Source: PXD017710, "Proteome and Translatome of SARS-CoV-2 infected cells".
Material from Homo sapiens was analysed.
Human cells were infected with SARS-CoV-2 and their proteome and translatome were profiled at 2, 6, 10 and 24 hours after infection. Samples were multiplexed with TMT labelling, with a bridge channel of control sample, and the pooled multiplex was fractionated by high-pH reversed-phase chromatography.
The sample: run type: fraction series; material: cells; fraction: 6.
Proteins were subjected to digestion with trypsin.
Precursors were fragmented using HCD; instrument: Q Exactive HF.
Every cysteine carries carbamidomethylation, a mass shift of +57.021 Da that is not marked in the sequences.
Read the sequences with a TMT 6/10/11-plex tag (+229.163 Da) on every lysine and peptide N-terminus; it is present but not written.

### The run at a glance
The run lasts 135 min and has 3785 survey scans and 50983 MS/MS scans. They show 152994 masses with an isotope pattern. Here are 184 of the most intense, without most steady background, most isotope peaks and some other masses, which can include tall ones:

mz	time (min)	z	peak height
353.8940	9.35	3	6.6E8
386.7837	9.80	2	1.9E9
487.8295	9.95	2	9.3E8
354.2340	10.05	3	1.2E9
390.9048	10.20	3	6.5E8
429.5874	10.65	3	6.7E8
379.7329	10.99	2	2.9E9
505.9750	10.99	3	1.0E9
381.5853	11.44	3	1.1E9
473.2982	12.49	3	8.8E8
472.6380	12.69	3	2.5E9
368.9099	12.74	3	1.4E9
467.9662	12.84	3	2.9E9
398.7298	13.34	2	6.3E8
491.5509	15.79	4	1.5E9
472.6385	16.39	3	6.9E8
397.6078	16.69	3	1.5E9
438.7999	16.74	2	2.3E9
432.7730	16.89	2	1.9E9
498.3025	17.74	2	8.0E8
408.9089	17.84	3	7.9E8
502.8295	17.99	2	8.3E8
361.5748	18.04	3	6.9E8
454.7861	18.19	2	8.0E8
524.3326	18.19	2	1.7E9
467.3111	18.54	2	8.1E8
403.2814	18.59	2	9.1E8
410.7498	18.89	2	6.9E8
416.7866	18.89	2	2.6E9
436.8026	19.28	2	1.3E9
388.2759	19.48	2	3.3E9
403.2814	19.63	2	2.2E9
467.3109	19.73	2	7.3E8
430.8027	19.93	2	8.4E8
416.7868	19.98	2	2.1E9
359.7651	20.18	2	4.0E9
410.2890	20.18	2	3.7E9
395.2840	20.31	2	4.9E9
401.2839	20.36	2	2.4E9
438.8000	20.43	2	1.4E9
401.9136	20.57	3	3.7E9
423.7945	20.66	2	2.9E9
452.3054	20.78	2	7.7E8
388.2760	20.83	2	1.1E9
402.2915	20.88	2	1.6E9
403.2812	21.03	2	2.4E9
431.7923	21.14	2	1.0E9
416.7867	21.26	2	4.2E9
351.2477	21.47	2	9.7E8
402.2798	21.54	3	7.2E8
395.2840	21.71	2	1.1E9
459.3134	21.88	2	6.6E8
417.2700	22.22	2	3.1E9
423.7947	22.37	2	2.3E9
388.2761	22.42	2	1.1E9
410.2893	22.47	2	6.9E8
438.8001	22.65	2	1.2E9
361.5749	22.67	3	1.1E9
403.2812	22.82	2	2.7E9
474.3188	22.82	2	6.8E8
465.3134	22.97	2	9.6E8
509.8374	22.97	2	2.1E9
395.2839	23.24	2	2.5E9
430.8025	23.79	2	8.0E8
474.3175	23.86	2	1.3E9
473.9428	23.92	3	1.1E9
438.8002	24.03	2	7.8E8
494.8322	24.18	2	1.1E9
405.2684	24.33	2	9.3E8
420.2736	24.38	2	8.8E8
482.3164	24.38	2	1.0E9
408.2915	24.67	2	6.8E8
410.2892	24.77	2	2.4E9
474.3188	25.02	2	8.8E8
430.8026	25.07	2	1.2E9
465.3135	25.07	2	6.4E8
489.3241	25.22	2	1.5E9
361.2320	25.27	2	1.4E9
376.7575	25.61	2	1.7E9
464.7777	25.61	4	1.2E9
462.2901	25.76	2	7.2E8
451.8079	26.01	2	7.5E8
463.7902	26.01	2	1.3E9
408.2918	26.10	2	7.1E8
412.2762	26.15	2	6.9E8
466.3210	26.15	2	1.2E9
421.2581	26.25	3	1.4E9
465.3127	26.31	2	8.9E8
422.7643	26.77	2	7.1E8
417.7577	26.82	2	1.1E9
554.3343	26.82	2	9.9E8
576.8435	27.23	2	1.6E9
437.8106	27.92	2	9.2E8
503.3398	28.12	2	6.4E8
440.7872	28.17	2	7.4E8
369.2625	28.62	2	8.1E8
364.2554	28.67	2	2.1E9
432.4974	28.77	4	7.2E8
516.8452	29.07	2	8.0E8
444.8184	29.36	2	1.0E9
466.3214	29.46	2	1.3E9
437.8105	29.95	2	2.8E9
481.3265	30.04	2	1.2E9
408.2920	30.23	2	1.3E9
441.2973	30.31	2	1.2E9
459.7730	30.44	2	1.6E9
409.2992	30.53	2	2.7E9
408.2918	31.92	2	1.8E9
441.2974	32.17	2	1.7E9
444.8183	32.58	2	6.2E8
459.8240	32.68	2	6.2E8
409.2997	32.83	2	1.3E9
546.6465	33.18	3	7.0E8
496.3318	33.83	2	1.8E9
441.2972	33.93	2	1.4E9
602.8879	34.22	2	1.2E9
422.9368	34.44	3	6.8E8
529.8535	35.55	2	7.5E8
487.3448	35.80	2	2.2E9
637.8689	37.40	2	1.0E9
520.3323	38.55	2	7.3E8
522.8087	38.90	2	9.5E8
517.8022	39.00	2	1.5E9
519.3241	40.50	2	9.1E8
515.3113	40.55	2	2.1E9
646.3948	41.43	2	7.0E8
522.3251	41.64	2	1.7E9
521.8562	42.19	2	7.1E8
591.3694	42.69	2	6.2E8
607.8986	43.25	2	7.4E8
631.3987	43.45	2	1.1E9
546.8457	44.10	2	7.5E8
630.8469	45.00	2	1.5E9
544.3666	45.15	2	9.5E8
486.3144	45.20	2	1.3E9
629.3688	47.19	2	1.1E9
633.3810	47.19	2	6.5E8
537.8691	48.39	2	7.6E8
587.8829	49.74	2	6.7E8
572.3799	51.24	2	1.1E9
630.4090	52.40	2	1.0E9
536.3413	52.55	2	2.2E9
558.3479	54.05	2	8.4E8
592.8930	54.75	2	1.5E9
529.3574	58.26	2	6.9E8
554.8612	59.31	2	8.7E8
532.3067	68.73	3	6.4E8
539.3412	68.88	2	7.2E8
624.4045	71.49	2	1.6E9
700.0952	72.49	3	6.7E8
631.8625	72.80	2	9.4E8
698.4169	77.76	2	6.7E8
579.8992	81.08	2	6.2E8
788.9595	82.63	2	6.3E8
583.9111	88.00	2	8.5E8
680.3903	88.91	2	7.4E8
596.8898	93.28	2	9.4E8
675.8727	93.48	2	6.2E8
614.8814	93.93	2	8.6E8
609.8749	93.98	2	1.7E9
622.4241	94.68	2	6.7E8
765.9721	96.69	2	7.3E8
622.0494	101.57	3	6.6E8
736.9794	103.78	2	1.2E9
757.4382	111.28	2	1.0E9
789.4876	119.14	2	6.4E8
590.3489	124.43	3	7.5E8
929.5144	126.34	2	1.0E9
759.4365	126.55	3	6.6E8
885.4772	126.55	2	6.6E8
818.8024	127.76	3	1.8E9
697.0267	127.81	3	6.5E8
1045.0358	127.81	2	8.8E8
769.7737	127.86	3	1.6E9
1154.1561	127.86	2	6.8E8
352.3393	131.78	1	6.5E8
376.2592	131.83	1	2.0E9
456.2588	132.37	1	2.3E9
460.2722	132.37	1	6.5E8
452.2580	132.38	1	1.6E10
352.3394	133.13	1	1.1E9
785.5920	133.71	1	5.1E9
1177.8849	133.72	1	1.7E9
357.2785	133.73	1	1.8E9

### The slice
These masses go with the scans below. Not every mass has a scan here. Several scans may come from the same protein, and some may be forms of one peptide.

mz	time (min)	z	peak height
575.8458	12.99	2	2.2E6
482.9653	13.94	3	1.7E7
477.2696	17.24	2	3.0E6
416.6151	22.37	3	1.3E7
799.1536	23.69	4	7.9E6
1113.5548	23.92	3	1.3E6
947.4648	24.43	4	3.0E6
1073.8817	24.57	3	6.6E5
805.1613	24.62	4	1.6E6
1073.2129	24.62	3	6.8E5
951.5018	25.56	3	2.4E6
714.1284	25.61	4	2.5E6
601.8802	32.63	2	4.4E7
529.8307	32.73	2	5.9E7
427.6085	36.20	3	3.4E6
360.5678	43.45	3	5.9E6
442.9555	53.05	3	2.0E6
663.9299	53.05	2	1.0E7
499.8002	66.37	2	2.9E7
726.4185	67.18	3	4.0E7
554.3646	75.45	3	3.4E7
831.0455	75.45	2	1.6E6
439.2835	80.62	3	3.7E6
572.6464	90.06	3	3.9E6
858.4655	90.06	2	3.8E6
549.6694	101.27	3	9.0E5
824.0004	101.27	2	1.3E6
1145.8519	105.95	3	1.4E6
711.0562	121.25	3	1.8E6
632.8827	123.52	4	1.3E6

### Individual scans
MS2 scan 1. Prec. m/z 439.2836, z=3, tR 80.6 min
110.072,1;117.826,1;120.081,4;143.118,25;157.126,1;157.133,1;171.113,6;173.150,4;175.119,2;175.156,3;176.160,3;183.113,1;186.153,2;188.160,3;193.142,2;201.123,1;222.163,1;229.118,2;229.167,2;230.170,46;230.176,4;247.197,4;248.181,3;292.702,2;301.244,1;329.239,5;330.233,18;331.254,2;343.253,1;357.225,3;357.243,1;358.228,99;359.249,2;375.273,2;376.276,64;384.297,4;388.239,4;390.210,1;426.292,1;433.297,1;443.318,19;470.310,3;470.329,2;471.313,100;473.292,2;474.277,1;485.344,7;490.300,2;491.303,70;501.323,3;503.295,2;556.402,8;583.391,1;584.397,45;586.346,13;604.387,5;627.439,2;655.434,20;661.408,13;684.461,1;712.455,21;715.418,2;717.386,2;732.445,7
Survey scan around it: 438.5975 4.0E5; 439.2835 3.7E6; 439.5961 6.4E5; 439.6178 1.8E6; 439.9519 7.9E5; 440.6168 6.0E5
Best match: QLLAGLDK (very strong)
Identified fragments: 471.313 -> b2, 358.228 -> b1, 491.303 -> y2, 376.276 -> y1, 230.170 -> tag ion, 584.397 -> b3, 143.118 -> internal GL-CO, 712.455 -> b5, 655.434 -> b4, 443.318 -> a2, 330.233 -> a1, 661.408 -> y4, 556.402 -> a3, 732.445 -> y5, 171.113 -> internal GL, 604.387 -> y3, 715.418 -> y5-NH3, 473.292 -> y2-H2O, 627.439 -> a4, 359.249 -> y1-NH3, 229.118 -> internal LD, 474.277 -> y2-NH3, 201.123 -> internal LD-CO, 684.461 -> a5

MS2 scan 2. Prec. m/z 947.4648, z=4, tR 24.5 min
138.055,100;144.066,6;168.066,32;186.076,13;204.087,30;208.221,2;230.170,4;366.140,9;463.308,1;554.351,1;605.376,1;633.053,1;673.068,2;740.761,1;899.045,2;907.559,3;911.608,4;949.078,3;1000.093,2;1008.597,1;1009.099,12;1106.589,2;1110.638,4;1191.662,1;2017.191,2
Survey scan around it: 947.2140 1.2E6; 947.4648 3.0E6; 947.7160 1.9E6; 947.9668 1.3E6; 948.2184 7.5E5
Best match: GPGIKPNQTSK, glycosylated (about 1972 Da of glycan, composition uncertain), taking the precursor as the M+1 isotope peak (strong)
Identified fragments: 138.055 -> HexNAc fragment, 168.066 -> HexNAc-2H2O, 204.087 -> HexNAc, 186.076 -> HexNAc-H2O, 1009.099 -> Y1^2, 366.140 -> HexHexNAc, 144.066 -> HexNAc fragment, 1110.638 -> Y2^2, 230.170 -> tag ion, 911.608 -> b5, 907.559 -> Y0^2, 673.068 -> Y1^3, 2017.191 -> Y1, 740.761 -> Y2^3, 1191.662 -> Y3^2, 554.351 -> b4, 605.376 -> Y0^3, 463.308 -> y2

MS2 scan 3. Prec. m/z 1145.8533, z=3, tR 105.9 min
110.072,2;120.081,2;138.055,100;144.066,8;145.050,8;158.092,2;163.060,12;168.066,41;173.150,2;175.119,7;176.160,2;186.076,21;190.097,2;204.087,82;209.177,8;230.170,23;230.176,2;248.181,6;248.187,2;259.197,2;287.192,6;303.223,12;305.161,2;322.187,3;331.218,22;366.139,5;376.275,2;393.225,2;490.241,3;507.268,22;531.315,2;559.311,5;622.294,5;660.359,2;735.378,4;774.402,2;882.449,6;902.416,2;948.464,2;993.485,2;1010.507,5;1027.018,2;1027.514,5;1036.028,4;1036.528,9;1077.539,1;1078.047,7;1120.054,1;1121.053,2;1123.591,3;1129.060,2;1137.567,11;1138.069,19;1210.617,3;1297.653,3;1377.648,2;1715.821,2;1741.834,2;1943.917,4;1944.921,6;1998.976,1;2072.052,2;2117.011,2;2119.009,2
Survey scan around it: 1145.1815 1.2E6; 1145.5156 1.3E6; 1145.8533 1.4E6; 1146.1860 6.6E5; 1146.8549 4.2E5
Best match: TPMTNSSIQFLDNAFR plus an N-glycan near 1362 Da; its composition is open, taking the precursor as the M+2 isotope peak (strong)
Identified fragments: 138.055 -> HexNAc fragment, 204.087 -> HexNAc, 168.066 -> HexNAc-2H2O, 230.170 -> tag ion, 331.218 -> b1, 507.268 -> y4, 186.076 -> HexNAc-H2O, 1138.069 -> Y1^2 M+1, 303.223 -> a1, 1137.567 -> Y1^2, 1036.528 -> Y0^2 M+1, 144.066 -> HexNAc fragment, 175.119 -> y1, 882.449 -> y7, 1010.507 -> y8, 622.294 -> y5, 366.139 -> HexHexNAc, 559.311 -> b3, 735.378 -> y6, 1036.028 -> Y0^2, 322.187 -> y2, 1123.591 -> y9, 490.241 -> y4-NH3, 1210.617 -> y10, 1297.653 -> y11, 305.161 -> y2-NH3, 660.359 -> b4, 120.081 -> Imm-F, 774.402 -> b5, 393.225 -> y3, 993.485 -> y8-NH3, 158.092 -> y1-NH3, 531.315 -> a3, 948.464 -> b7

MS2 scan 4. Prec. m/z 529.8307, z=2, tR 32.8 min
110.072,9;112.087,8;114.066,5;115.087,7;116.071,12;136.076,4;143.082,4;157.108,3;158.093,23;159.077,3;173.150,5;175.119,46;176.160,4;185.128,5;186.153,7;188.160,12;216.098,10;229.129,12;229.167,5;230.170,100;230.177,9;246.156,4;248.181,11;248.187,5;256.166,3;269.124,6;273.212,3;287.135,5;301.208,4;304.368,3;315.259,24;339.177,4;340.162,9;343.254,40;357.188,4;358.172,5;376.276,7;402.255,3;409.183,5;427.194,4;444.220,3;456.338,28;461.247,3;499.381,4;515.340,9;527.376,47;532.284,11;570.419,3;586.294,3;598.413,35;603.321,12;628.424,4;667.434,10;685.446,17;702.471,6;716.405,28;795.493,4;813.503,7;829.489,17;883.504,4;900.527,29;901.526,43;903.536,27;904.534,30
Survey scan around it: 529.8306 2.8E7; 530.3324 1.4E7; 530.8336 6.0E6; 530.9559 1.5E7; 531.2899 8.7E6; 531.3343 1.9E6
Best match: LLAASQAR (very strong)
Identified fragments: 230.170 -> tag ion, 527.376 -> b3, 175.119 -> y1, 343.254 -> b1, 598.413 -> b4, 456.338 -> b2, 716.405 -> y7, 315.259 -> a1, 158.093 -> y1-NH3, 685.446 -> b5, 603.321 -> y6, 229.129 -> y2-NH3, 532.284 -> y5, 667.434 -> b5-H2O, 216.098 -> internal SQ, 112.087 -> Imm-R-NH3, 813.503 -> b6, 115.087 -> internal AA-CO, 269.124 -> internal ASQ-H2O, 185.128 -> internal LA, 358.172 -> internal AASQ, 287.135 -> internal ASQ, 246.156 -> y2, 357.188 -> y3-NH3, 499.381 -> a3, 795.493 -> b6-H2O, 143.082 -> internal AA, 444.220 -> y4-NH3, 256.166 -> internal LAA, 159.077 -> internal AS, 157.108 -> y1-H2O, 586.294 -> y6-NH3, 570.419 -> a4, 461.247 -> y4

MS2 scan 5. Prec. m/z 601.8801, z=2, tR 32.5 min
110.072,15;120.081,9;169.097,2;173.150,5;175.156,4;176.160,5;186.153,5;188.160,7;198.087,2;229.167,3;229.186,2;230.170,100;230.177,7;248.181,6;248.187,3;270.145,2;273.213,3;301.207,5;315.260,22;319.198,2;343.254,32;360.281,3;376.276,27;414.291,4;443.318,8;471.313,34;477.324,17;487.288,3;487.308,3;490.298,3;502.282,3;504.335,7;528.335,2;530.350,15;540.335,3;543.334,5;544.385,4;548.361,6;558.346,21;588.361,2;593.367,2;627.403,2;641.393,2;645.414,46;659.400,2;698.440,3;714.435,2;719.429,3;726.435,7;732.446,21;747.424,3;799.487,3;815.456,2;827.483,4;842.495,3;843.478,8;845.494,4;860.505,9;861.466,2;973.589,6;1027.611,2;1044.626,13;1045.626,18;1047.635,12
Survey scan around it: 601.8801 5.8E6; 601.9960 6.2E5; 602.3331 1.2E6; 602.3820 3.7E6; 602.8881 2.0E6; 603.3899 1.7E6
Best match: LQSPATK (strong)
Identified fragments: 230.170 -> tag ion, 645.414 -> y4, 471.313 -> b2, 343.254 -> b1, 376.276 -> y1, 315.260 -> a1, 732.446 -> y5, 558.346 -> b3, 477.324 -> y2, 530.350 -> a3, 860.505 -> y6, 843.478 -> y6-NH3, 443.318 -> a2, 726.435 -> b5, 548.361 -> y3, 827.483 -> b6, 698.440 -> a5, 842.495 -> y6-H2O, 540.335 -> b3-H2O, 799.487 -> a6, 627.403 -> y4-H2O, 714.435 -> y5-H2O, 270.145 -> internal PAT, 593.367 -> precursor-NH3^2, 169.097 -> internal PA

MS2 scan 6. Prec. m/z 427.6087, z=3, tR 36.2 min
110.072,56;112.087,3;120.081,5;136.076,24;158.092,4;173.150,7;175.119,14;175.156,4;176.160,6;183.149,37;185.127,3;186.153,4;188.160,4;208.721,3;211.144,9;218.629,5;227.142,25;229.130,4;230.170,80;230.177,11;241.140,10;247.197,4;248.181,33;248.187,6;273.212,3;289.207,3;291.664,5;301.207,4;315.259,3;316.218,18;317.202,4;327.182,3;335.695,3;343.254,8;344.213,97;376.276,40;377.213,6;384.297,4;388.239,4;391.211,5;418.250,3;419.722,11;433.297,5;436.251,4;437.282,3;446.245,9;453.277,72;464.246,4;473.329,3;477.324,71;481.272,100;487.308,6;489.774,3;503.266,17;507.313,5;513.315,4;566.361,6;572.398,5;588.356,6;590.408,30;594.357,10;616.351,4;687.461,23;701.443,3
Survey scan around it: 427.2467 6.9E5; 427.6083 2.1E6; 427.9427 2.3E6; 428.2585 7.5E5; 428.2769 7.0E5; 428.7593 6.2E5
Best match: NHLPLTK (very strong)
Identified fragments: 481.272 -> b2, 344.213 -> b1, 230.170 -> tag ion, 453.277 -> b6^2, 477.324 -> y2, 110.072 -> Imm-H, 376.276 -> y1, 183.149 -> internal LP-CO, 590.408 -> y3, 687.461 -> y4, 316.218 -> a1, 241.140 -> b2^2, 594.357 -> b3, 211.144 -> internal LP, 566.361 -> a3, 572.398 -> y3-H2O, 464.246 -> b2-NH3

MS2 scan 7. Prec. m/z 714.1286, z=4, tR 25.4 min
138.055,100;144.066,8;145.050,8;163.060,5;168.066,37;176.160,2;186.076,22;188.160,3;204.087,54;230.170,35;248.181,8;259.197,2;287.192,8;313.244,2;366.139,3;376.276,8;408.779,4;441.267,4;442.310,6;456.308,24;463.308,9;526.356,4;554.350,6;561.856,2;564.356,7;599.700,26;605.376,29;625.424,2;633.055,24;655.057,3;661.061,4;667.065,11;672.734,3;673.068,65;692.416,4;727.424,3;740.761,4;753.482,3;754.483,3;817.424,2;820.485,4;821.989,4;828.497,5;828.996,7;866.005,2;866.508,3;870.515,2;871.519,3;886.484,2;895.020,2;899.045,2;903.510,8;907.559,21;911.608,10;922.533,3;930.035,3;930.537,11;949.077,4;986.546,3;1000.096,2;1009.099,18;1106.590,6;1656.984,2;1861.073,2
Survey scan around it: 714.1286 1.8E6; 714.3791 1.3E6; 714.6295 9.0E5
Best match: GPGIKPNQTSK plus an N-glycan near 1038 Da; its composition is open, taking the precursor as the M+1 isotope peak (strong)
Identified fragments: 138.055 -> HexNAc fragment, 673.068 -> Y1^3, 204.087 -> HexNAc, 168.066 -> HexNAc-2H2O, 230.170 -> tag ion, 605.376 -> Y0^3, 456.308 -> b5^2, 186.076 -> HexNAc-H2O, 907.559 -> Y0^2, 1009.099 -> Y1^2, 911.608 -> b5, 463.308 -> y2, 287.192 -> b1, 376.276 -> y1, 903.510 -> y6, 144.066 -> HexNAc fragment, 564.356 -> y3, 554.350 -> b4, 692.416 -> y4, 526.356 -> a4, 740.761 -> Y2^3, 441.267 -> b3, 366.139 -> HexHexNAc, 561.856 -> b7^2, 259.197 -> a1, 625.424 -> internal PGIK, 886.484 -> y6-NH3

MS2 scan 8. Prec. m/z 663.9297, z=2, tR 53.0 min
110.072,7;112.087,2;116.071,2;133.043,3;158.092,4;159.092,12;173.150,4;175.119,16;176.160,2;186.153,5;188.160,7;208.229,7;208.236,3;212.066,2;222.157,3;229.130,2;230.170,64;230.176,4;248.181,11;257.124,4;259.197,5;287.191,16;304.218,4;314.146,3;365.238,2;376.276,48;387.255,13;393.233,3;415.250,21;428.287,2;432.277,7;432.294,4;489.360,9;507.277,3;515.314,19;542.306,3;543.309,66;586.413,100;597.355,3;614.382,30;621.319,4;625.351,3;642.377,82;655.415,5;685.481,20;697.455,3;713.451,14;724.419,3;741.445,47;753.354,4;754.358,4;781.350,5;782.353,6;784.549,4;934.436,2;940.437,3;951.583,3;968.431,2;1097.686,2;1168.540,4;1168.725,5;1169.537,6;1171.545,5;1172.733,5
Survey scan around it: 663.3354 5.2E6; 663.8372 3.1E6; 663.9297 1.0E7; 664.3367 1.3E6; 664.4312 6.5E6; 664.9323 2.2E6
Best match: GQQVVPLK (very strong)
Identified fragments: 586.413 -> y3, 642.377 -> b4, 543.309 -> b3, 230.170 -> tag ion, 376.276 -> y1, 741.445 -> b5, 614.382 -> a4, 415.250 -> b2, 685.481 -> y4, 515.314 -> a3, 287.191 -> b1, 713.451 -> a5, 387.255 -> a2, 489.360 -> y2, 655.415 -> precursor-NH3^2, 259.197 -> a1, 784.549 -> y5, 257.124 -> internal QQ, 625.351 -> b4-NH3, 724.419 -> b5-NH3, 951.583 -> b7, 229.130 -> internal QQ-CO

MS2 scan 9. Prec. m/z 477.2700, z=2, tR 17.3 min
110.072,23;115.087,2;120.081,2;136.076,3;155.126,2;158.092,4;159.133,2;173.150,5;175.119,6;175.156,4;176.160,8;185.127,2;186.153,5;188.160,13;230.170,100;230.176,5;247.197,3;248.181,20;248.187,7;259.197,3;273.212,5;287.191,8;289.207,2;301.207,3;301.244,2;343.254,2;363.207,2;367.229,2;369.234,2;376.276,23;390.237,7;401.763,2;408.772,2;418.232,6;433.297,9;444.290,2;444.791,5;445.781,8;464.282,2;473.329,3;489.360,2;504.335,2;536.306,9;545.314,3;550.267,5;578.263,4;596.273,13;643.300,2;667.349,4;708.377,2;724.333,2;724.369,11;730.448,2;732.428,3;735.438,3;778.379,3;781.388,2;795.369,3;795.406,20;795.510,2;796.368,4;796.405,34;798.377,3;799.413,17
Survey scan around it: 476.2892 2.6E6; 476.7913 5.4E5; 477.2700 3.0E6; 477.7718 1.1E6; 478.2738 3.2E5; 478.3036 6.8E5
Best match: no reliable match

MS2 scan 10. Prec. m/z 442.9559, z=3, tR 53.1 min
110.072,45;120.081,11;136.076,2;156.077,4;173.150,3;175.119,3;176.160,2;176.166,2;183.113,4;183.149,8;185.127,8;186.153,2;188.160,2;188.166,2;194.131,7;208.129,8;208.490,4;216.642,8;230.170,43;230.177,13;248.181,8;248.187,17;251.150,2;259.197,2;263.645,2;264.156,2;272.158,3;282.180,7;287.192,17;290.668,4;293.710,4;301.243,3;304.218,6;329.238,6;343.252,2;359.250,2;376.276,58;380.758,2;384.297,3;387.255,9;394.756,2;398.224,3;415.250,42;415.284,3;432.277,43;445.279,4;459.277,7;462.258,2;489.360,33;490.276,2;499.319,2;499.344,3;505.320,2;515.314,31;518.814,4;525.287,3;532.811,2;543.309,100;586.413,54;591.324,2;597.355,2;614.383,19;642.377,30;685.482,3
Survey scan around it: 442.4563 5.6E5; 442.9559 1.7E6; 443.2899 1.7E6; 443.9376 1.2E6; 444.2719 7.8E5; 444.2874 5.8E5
Same neutral mass as scan 8, at another charge and at about the same time. The peaks in common include scan 8's b1, b2, b3, b4, y1, y2, y3 and y4.
Best match: GQQVVPLK (very strong)
Identified fragments: 543.309 -> b3, 376.276 -> y1, 586.413 -> y3, 230.170 -> tag ion, 415.250 -> b2, 489.360 -> y2, 515.314 -> a3, 642.377 -> b4, 614.383 -> a4, 287.192 -> b1, 387.255 -> a2, 293.710 -> y3^2, 398.224 -> b2-NH3, 685.482 -> y4, 259.197 -> a1, 359.250 -> y1-NH3

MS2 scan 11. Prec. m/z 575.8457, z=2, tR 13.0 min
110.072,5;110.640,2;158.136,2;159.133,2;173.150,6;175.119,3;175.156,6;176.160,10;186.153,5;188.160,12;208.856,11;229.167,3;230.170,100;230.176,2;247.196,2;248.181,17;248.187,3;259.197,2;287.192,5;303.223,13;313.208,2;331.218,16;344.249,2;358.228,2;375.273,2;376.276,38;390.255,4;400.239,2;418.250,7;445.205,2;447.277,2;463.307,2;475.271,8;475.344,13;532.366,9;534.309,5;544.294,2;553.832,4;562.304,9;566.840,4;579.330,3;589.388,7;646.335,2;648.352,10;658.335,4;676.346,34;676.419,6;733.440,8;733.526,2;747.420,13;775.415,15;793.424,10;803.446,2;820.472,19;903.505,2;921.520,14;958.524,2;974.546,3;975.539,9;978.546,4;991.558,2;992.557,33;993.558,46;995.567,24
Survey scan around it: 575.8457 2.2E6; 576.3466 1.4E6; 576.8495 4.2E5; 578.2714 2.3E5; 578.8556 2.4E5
Best match: TSGSNVK (very strong)
Identified fragments: 230.170 -> tag ion, 376.276 -> y1, 676.346 -> b5, 820.472 -> y6, 331.218 -> b1, 775.415 -> b6, 303.223 -> a1, 747.420 -> a6, 475.344 -> y2, 648.352 -> a5, 562.304 -> b4, 733.440 -> y5, 475.271 -> b3, 418.250 -> b2, 589.388 -> y3, 676.419 -> y4, 534.309 -> a4, 566.840 -> precursor-H2O^2, 658.335 -> b5-H2O, 390.255 -> a2, 803.446 -> y6-NH3, 400.239 -> b2-H2O, 447.277 -> a3, 544.294 -> b4-H2O

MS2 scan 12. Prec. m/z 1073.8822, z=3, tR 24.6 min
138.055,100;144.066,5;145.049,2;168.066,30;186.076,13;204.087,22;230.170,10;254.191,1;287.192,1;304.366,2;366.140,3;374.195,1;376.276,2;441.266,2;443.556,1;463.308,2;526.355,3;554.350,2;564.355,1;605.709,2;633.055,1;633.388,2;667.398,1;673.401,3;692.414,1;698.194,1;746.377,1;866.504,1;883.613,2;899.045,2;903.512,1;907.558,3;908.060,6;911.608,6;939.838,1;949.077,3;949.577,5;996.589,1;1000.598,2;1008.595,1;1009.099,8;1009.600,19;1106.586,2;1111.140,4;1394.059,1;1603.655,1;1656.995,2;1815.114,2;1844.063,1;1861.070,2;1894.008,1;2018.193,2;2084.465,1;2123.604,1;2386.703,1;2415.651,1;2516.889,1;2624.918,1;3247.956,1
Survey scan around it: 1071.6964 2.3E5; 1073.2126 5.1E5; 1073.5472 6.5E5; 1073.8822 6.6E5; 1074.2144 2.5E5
Best match: GPGIKPNQTSK carrying about 1404 Da of N-glycan of unsettled composition, taking the precursor as the M+2 isotope peak (strong)
Identified fragments: 138.055 -> HexNAc fragment, 168.066 -> HexNAc-2H2O, 204.087 -> HexNAc, 1009.600 -> Y1^2 M+1, 186.076 -> HexNAc-H2O, 230.170 -> tag ion, 1009.099 -> Y1^2, 911.608 -> b5, 144.066 -> HexNAc fragment, 526.355 -> a4, 366.140 -> HexHexNAc, 907.558 -> Y0^2, 376.276 -> y1, 463.308 -> y2, 554.350 -> b4, 883.613 -> a5, 441.266 -> b3, 287.192 -> b1, 903.512 -> y6, 692.414 -> y4, 564.355 -> y3, 667.398 -> b9-H2O^2

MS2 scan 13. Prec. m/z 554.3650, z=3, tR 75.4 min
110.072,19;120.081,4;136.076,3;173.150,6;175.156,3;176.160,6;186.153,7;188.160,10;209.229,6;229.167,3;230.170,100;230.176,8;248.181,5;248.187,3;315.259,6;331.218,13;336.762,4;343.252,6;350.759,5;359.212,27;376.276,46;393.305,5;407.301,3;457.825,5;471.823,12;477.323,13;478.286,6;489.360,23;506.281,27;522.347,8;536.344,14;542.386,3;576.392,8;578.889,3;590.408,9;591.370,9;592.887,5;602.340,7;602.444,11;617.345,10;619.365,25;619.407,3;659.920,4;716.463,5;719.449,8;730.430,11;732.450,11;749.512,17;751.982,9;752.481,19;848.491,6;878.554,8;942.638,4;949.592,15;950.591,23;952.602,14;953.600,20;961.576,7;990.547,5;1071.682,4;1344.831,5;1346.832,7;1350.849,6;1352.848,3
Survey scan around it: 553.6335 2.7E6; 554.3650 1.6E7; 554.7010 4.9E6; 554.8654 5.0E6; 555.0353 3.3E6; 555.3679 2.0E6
Best match: LKLEELTK (very strong)
Identified fragments: 230.170 -> tag ion, 376.276 -> y1, 536.344 -> b5^2, 477.323 -> y2, 471.823 -> b4^2, 590.408 -> y3, 719.449 -> y4, 961.576 -> y6, 848.491 -> y5, 315.259 -> a1, 343.252 -> b1, 350.759 -> b2^2, 592.887 -> b6^2, 659.920 -> y7^2, 1071.682 -> b5, 942.638 -> b4, 407.301 -> b3^2

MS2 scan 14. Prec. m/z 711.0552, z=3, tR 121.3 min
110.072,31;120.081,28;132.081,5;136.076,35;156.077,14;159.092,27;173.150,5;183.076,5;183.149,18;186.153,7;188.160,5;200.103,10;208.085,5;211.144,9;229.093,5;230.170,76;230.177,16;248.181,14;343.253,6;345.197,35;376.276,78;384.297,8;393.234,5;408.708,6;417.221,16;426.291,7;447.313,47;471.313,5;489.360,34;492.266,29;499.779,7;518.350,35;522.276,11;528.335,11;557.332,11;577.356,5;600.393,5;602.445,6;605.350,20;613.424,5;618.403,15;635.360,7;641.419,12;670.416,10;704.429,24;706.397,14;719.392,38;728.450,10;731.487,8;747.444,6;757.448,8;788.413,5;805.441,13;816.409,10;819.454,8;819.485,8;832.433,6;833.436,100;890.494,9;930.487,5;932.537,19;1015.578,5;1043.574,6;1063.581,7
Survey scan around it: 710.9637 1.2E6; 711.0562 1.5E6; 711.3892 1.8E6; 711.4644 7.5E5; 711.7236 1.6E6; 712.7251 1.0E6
Best match: LQGISFGMYSAEELK (very strong)
Identified fragments: 376.276 -> y1, 230.170 -> tag ion, 136.076 -> Imm-Y, 489.360 -> y2, 120.081 -> Imm-F, 932.537 -> b7, 618.403 -> y3, 641.419 -> b4, 528.335 -> b3, 728.450 -> b5, 1063.581 -> b8, 343.253 -> b1, 747.444 -> y4, 471.313 -> b2, 613.424 -> a4, 600.393 -> y3-H2O
Probable second peptide in the scan: YELALILK, 2+, precursor 710.96. Ions: 522.276 -> b2, 602.445 -> y3, 635.360 -> b3, 706.397 -> b4, 819.485 -> b5

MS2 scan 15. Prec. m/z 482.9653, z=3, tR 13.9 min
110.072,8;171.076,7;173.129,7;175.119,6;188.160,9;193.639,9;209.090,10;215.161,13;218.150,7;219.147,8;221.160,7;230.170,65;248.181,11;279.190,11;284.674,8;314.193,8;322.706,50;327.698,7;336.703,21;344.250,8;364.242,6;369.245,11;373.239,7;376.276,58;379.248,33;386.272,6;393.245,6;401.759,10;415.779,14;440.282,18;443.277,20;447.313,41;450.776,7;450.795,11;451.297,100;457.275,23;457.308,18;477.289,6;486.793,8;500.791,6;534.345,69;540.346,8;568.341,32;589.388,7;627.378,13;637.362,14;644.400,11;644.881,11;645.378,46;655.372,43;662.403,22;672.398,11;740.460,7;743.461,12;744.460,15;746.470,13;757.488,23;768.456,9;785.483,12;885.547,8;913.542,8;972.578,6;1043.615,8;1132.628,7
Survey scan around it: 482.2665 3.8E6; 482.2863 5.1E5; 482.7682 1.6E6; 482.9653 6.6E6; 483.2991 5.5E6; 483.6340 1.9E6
Best match: RAQSLQSAK (very strong)
Identified fragments: 534.345 -> y3, 230.170 -> tag ion, 376.276 -> y1, 645.378 -> y4-NH3, 655.372 -> b4-NH3, 447.313 -> y2, 568.341 -> b3-NH3, 757.488 -> a5, 457.275 -> b6^2, 662.403 -> y4, 336.703 -> b4^2, 440.282 -> b2-NH3, 457.308 -> b2, 785.483 -> b5, 644.400 -> a4, 672.398 -> b4, 193.639 -> b1^2, 768.456 -> b5-NH3, 1043.615 -> y8-H2O, 885.547 -> a6, 913.542 -> b6, 284.674 -> b3-NH3^2, 327.698 -> b4-H2O^2, 393.245 -> b5^2, 386.272 -> b1, 500.791 -> b7^2, 477.289 -> precursor-NH3^3

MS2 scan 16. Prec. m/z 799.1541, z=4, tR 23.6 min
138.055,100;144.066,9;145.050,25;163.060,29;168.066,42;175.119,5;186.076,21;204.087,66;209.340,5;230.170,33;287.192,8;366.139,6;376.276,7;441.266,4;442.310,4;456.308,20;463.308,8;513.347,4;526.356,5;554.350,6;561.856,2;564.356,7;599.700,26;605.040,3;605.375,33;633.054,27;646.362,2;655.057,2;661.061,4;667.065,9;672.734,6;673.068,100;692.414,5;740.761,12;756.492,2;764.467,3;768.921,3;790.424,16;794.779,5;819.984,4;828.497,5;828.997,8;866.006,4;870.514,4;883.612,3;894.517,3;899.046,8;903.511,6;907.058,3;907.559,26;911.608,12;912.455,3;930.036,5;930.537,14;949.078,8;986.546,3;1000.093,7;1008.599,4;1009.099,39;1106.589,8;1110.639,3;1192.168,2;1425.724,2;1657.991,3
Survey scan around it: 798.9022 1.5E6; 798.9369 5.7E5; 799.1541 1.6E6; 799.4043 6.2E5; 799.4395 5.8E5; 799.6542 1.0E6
Best match: GPGIKPN[Glycan:HexNAc2Hex6]QTSK isolated at M+1 (strong)
Identified fragments: 138.055 -> HexNAc fragment, 673.068 -> Y1^3, 204.087 -> HexNAc, 168.066 -> HexNAc-2H2O, 1009.099 -> Y1^2, 605.375 -> Y0^3, 230.170 -> tag ion, 907.559 -> Y0^2, 186.076 -> HexNAc-H2O, 456.308 -> b5^2, 740.761 -> Y2^3, 911.608 -> b5, 144.066 -> HexNAc fragment, 463.308 -> y2, 287.192 -> b1, 564.356 -> y3, 376.276 -> y1, 903.511 -> y6, 554.350 -> b4, 366.139 -> HexHexNAc, 794.779 -> Y3^3, 692.414 -> y4, 526.356 -> a4, 441.266 -> b3, 883.612 -> a5, 764.467 -> y10^2, 1110.639 -> Y2^2, 561.856 -> b7^2

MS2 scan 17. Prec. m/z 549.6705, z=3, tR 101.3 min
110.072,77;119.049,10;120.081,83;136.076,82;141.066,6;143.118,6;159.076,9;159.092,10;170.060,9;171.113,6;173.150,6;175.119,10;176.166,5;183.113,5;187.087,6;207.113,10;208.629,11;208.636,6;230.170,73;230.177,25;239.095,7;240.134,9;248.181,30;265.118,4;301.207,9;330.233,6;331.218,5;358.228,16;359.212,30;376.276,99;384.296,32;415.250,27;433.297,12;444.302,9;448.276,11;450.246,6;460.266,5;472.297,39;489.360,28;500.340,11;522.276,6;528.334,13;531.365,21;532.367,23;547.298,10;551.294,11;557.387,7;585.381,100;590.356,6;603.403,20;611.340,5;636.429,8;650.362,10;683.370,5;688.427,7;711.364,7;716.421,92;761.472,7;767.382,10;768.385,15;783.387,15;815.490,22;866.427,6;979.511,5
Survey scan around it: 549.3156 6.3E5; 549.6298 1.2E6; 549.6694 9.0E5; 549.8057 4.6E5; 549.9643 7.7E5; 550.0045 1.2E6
Best match: EILMVASANIK (very strong)
Identified fragments: 585.381 -> b3, 376.276 -> y1, 716.421 -> b4, 230.170 -> tag ion, 472.297 -> b2, 359.212 -> b1, 489.360 -> y2, 815.490 -> b5, 603.403 -> y3, 444.302 -> a2, 557.387 -> a3, 761.472 -> y5, 688.427 -> a4, 331.218 -> a1
Probable second peptide in the scan: AFYGDTLVTGFAR, 3+, precursor 549.63. Ions: 175.119 -> y1, 448.276 -> b2, 450.246 -> y4, 551.294 -> y5, 611.340 -> b3, 650.362 -> y6, 783.387 -> b5

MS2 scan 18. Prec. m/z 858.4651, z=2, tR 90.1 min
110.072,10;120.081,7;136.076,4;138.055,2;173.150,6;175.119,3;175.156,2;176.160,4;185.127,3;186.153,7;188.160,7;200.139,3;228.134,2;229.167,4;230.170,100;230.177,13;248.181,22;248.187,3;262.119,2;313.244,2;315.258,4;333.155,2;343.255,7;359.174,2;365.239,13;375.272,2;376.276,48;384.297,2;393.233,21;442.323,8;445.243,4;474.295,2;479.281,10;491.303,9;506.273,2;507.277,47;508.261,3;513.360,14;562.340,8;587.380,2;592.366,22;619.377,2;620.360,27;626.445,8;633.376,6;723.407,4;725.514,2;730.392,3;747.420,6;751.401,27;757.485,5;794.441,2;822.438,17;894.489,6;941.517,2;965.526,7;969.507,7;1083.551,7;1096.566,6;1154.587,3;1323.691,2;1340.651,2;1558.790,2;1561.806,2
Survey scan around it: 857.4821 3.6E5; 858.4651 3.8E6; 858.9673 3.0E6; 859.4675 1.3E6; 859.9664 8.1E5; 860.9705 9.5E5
Best match: YNIMAFNAADK (very strong)
Identified fragments: 230.170 -> tag ion, 376.276 -> y1, 507.277 -> b2, 751.401 -> b4, 620.360 -> b3, 592.366 -> a3, 393.233 -> b1, 822.438 -> b5, 365.239 -> a1, 479.281 -> a2, 491.303 -> y2, 562.340 -> y3, 965.526 -> y7, 1083.551 -> b7, 120.081 -> Imm-F, 969.507 -> b6, 633.376 -> y4, 747.420 -> y5, 894.489 -> y6, 1096.566 -> y8, 136.076 -> Imm-Y, 723.407 -> a4, 730.392 -> y5-NH3, 1154.587 -> b8, 200.139 -> internal NI-CO, 1340.651 -> b10, 333.155 -> internal AFN, 794.441 -> a5, 359.174 -> internal NIM, 1323.691 -> y10, 228.134 -> internal NI, 941.517 -> a6, 262.119 -> internal FN

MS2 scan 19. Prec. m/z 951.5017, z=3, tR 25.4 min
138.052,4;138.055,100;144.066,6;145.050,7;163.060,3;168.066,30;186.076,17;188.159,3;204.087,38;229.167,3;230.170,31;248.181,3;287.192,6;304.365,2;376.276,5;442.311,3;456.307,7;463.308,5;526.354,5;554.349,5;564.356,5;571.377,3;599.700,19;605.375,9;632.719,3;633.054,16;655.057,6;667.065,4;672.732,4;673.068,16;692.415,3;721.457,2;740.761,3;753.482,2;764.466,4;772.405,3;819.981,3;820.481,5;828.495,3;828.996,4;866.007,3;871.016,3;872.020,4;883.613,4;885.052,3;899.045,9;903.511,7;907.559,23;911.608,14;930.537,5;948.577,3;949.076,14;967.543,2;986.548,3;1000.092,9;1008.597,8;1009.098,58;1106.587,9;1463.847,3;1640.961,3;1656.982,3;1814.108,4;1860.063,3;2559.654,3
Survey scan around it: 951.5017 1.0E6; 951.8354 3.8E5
Best match: GPGIKPNQTSK, glycosylated (about 1038 Da of glycan, composition uncertain) (strong)
Identified fragments: 138.055 -> HexNAc fragment, 1009.098 -> Y1^2, 204.087 -> HexNAc, 230.170 -> tag ion, 168.066 -> HexNAc-2H2O, 907.559 -> Y0^2, 186.076 -> HexNAc-H2O, 673.068 -> Y1^3, 911.608 -> b5, 605.375 -> Y0^3, 456.307 -> b5^2, 903.511 -> y6, 144.066 -> HexNAc fragment, 287.192 -> b1, 376.276 -> y1, 564.356 -> y3, 526.354 -> a4, 554.349 -> b4, 463.308 -> y2, 764.466 -> y10^2, 883.613 -> a5, 1814.108 -> Y0, 740.761 -> Y2^3, 692.415 -> y4

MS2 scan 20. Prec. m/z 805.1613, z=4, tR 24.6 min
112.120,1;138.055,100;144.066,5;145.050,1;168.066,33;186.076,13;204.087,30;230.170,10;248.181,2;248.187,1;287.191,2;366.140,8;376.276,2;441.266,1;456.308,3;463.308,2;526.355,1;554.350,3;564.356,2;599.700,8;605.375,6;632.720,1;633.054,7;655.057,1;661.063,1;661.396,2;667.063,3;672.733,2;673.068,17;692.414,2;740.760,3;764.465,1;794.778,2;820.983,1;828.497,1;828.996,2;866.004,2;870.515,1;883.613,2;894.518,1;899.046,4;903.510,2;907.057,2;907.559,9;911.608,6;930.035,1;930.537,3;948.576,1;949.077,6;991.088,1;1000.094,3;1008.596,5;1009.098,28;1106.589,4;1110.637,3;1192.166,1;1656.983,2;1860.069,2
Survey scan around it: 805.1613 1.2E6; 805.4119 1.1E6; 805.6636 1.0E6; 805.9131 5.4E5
Best match: GPGIKPNQTSK, glycosylated (about 1404 Da of glycan, composition uncertain) (strong)
Identified fragments: 138.055 -> HexNAc fragment, 168.066 -> HexNAc-2H2O, 204.087 -> HexNAc, 1009.098 -> Y1^2, 673.068 -> Y1^3, 186.076 -> HexNAc-H2O, 230.170 -> tag ion, 907.559 -> Y0^2, 366.140 -> HexHexNAc, 911.608 -> b5, 605.375 -> Y0^3, 144.066 -> HexNAc fragment, 456.308 -> b5^2, 740.760 -> Y2^3, 554.350 -> b4, 1110.637 -> Y2^2, 287.191 -> b1, 376.276 -> y1, 903.510 -> y6, 463.308 -> y2, 883.613 -> a5, 794.778 -> Y3^3, 564.356 -> y3, 692.414 -> y4, 526.355 -> a4, 764.465 -> y10^2, 441.266 -> b3

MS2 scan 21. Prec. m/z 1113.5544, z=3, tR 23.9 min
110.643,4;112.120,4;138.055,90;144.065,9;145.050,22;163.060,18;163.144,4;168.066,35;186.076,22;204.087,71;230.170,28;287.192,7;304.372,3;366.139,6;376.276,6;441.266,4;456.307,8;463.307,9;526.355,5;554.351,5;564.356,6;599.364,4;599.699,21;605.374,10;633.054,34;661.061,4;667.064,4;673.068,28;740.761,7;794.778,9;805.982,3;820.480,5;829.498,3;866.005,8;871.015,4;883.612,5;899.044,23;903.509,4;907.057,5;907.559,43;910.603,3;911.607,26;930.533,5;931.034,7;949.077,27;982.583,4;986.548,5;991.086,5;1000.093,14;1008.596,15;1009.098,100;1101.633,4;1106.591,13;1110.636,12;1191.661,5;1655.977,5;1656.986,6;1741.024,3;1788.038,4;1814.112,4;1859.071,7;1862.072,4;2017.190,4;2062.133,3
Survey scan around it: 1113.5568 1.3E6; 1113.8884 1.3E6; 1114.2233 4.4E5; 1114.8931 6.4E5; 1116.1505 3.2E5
Best match: GPGIKPNQTSK carrying about 1525 Da of N-glycan of unsettled composition (strong)
Identified fragments: 1009.098 -> Y1^2, 138.055 -> HexNAc fragment, 204.087 -> HexNAc, 907.559 -> Y0^2, 168.066 -> HexNAc-2H2O, 230.170 -> tag ion, 673.068 -> Y1^3, 911.607 -> b5, 186.076 -> HexNAc-H2O, 1110.636 -> Y2^2, 605.374 -> Y0^3, 463.307 -> y2, 794.778 -> Y3^3, 144.065 -> HexNAc fragment, 456.307 -> b5^2, 740.761 -> Y2^3, 287.192 -> b1, 366.139 -> HexHexNAc, 376.276 -> y1, 564.356 -> y3, 1191.661 -> Y3^2, 554.351 -> b4, 526.355 -> a4, 883.612 -> a5, 903.509 -> y6, 2017.190 -> Y1, 1814.112 -> Y0, 441.266 -> b3

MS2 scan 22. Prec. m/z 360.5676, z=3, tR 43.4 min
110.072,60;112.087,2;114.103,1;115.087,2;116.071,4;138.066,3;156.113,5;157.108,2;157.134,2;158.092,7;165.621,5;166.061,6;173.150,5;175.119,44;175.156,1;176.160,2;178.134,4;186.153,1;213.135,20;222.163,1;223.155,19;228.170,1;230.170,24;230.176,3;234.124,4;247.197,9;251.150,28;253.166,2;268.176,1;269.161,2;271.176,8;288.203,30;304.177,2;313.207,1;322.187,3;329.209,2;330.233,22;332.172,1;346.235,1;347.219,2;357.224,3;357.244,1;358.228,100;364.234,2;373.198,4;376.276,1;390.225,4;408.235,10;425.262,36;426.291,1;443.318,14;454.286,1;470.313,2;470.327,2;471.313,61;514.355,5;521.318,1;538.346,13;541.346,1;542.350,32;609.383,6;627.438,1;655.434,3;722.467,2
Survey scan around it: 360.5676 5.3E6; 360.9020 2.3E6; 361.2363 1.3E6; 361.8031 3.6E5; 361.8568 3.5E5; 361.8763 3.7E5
Best match: QLAIHLR (very strong)
Identified fragments: 358.228 -> b1, 471.313 -> b2, 110.072 -> Imm-H, 175.119 -> y1, 425.262 -> y3, 542.350 -> b3, 288.203 -> y2, 251.150 -> internal IH, 230.170 -> tag ion, 330.233 -> a1, 213.135 -> y3^2, 223.155 -> internal IH-CO, 443.318 -> a2, 538.346 -> y4, 408.235 -> y3-NH3, 271.176 -> y2-NH3, 158.092 -> y1-NH3, 609.383 -> y5, 514.355 -> a3, 322.187 -> internal AIH, 655.434 -> b4, 364.234 -> internal IHL, 722.467 -> y6, 112.087 -> Imm-R-NH3, 157.108 -> y1-H2O, 521.318 -> y4-NH3, 627.438 -> a4, 454.286 -> b2-NH3

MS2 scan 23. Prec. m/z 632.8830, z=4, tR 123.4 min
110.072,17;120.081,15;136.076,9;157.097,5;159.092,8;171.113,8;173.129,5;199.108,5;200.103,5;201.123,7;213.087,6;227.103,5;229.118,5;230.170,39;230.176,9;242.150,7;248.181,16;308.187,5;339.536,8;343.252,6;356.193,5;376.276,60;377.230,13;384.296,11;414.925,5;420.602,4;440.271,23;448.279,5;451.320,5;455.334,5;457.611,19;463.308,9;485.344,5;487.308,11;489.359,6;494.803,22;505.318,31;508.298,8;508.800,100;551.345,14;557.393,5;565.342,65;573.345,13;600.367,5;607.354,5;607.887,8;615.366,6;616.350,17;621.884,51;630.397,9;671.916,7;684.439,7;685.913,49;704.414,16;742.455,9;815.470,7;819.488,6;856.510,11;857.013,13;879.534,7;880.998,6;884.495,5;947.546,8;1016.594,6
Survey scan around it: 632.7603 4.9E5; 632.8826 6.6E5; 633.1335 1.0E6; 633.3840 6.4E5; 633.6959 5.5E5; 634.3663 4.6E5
Best match: KYEHLLQLLDLAQEK (very strong)
Identified fragments: 508.800 -> b4^2, 565.342 -> b5^2, 376.276 -> y1, 621.884 -> b6^2, 685.913 -> b7^2, 230.170 -> tag ion, 505.318 -> y2, 440.271 -> b3^2, 457.611 -> b7^3, 616.350 -> y3-NH3, 110.072 -> Imm-H, 704.414 -> y4, 857.013 -> b10^2 M+1, 377.230 -> b5^3, 856.510 -> b10^2, 487.308 -> y2-H2O, 742.455 -> b8^2, 136.076 -> Imm-Y, 339.536 -> b4^3, 201.123 -> internal LD-CO, 879.534 -> b3, 242.150 -> internal LQ, 615.366 -> y3-H2O, 1016.594 -> b4, 229.118 -> internal LD, 308.187 -> y3-H2O^2, 200.103 -> internal AQ, 414.925 -> b6^3

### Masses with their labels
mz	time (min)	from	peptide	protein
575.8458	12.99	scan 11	TSGSNVK	ATP5F1E
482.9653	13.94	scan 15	RAQSLQSAK	PPL
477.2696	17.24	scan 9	no label	-
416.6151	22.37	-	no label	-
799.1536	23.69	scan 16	GPGIKPN[Glycan:HexNAc2Hex6]QTSK isolated at M+1	GNS
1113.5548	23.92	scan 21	GPGIKPNQTSK, glycosylated (about 1525 Da of glycan, composition uncertain)	GNS
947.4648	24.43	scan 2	GPGIKPNQTSK carrying about 1972 Da of N-glycan of unsettled composition, taking the precursor as the M+1 isotope peak	GNS
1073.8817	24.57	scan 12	GPGIKPNQTSK carrying about 1404 Da of N-glycan of unsettled composition, taking the precursor as the M+2 isotope peak	GNS
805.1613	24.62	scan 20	GPGIKPNQTSK plus an N-glycan near 1404 Da; its composition is open	GNS
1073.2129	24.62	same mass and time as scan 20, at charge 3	GPGIKPNQTSK carrying about 1404 Da of N-glycan of unsettled composition	GNS
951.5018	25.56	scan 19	GPGIKPNQTSK plus an N-glycan near 1038 Da; its composition is open	GNS
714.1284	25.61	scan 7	GPGIKPNQTSK, glycosylated (about 1038 Da of glycan, composition uncertain), taking the precursor as the M+1 isotope peak	GNS
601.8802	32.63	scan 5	LQSPATK	PPL
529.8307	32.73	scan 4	LLAASQAR	PPL
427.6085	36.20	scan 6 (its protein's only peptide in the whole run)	NHLPLTK	GHDC (rests on one peptide)
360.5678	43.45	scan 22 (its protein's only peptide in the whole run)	QLAIHLR	NOC2L (rests on one peptide)
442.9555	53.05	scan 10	GQQVVPLK	PPL
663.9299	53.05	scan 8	GQQVVPLK	PPL
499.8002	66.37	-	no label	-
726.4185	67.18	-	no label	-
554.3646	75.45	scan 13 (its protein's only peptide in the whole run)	LKLEELTK	TMEM120A (rests on one peptide)
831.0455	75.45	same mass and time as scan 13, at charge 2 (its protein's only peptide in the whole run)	LKLEELTK	TMEM120A (rests on one peptide)
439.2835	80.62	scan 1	QLLAGLDK	PPL
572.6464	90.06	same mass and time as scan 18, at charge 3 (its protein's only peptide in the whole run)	YNIMAFNAADK	GTF2F1 (rests on one peptide)
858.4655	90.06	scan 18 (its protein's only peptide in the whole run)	YNIMAFNAADK	GTF2F1 (rests on one peptide)
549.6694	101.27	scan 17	EILMVASANIK	POLR1A
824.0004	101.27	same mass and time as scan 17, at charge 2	EILMVASANIK	POLR1A
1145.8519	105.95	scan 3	TPMTNSSIQFLDNAFR plus an N-glycan near 1362 Da; its composition is open, taking the precursor as the M+2 isotope peak	GNS
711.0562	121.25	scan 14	LQGISFGMYSAEELK	POLR1A
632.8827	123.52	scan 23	KYEHLLQLLDLAQEK	PPL

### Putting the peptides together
- Scans 1, 4, 5, 8, 10, 15 and 23: 6 peptides of Periplakin (PPL, O60437). These scans cover residues 201-208, 385-392, 506-513, 596-610, 721-729 and 828-834 of its 1756 residues.
- Scans 2, 3, 7, 12, 16, 19, 20 and 21: 2 peptides of N-acetylglucosamine-6-sulfatase (GNS, P15586). These scans cover residues 275-290 and 356-366 of its 552 residues.
- Scans 14 and 17: 2 peptides of DNA-directed RNA polymerase I subunit RPA1 (POLR1A, O95602). These scans cover residues 12-26 and 1250-1260 of its 1720 residues.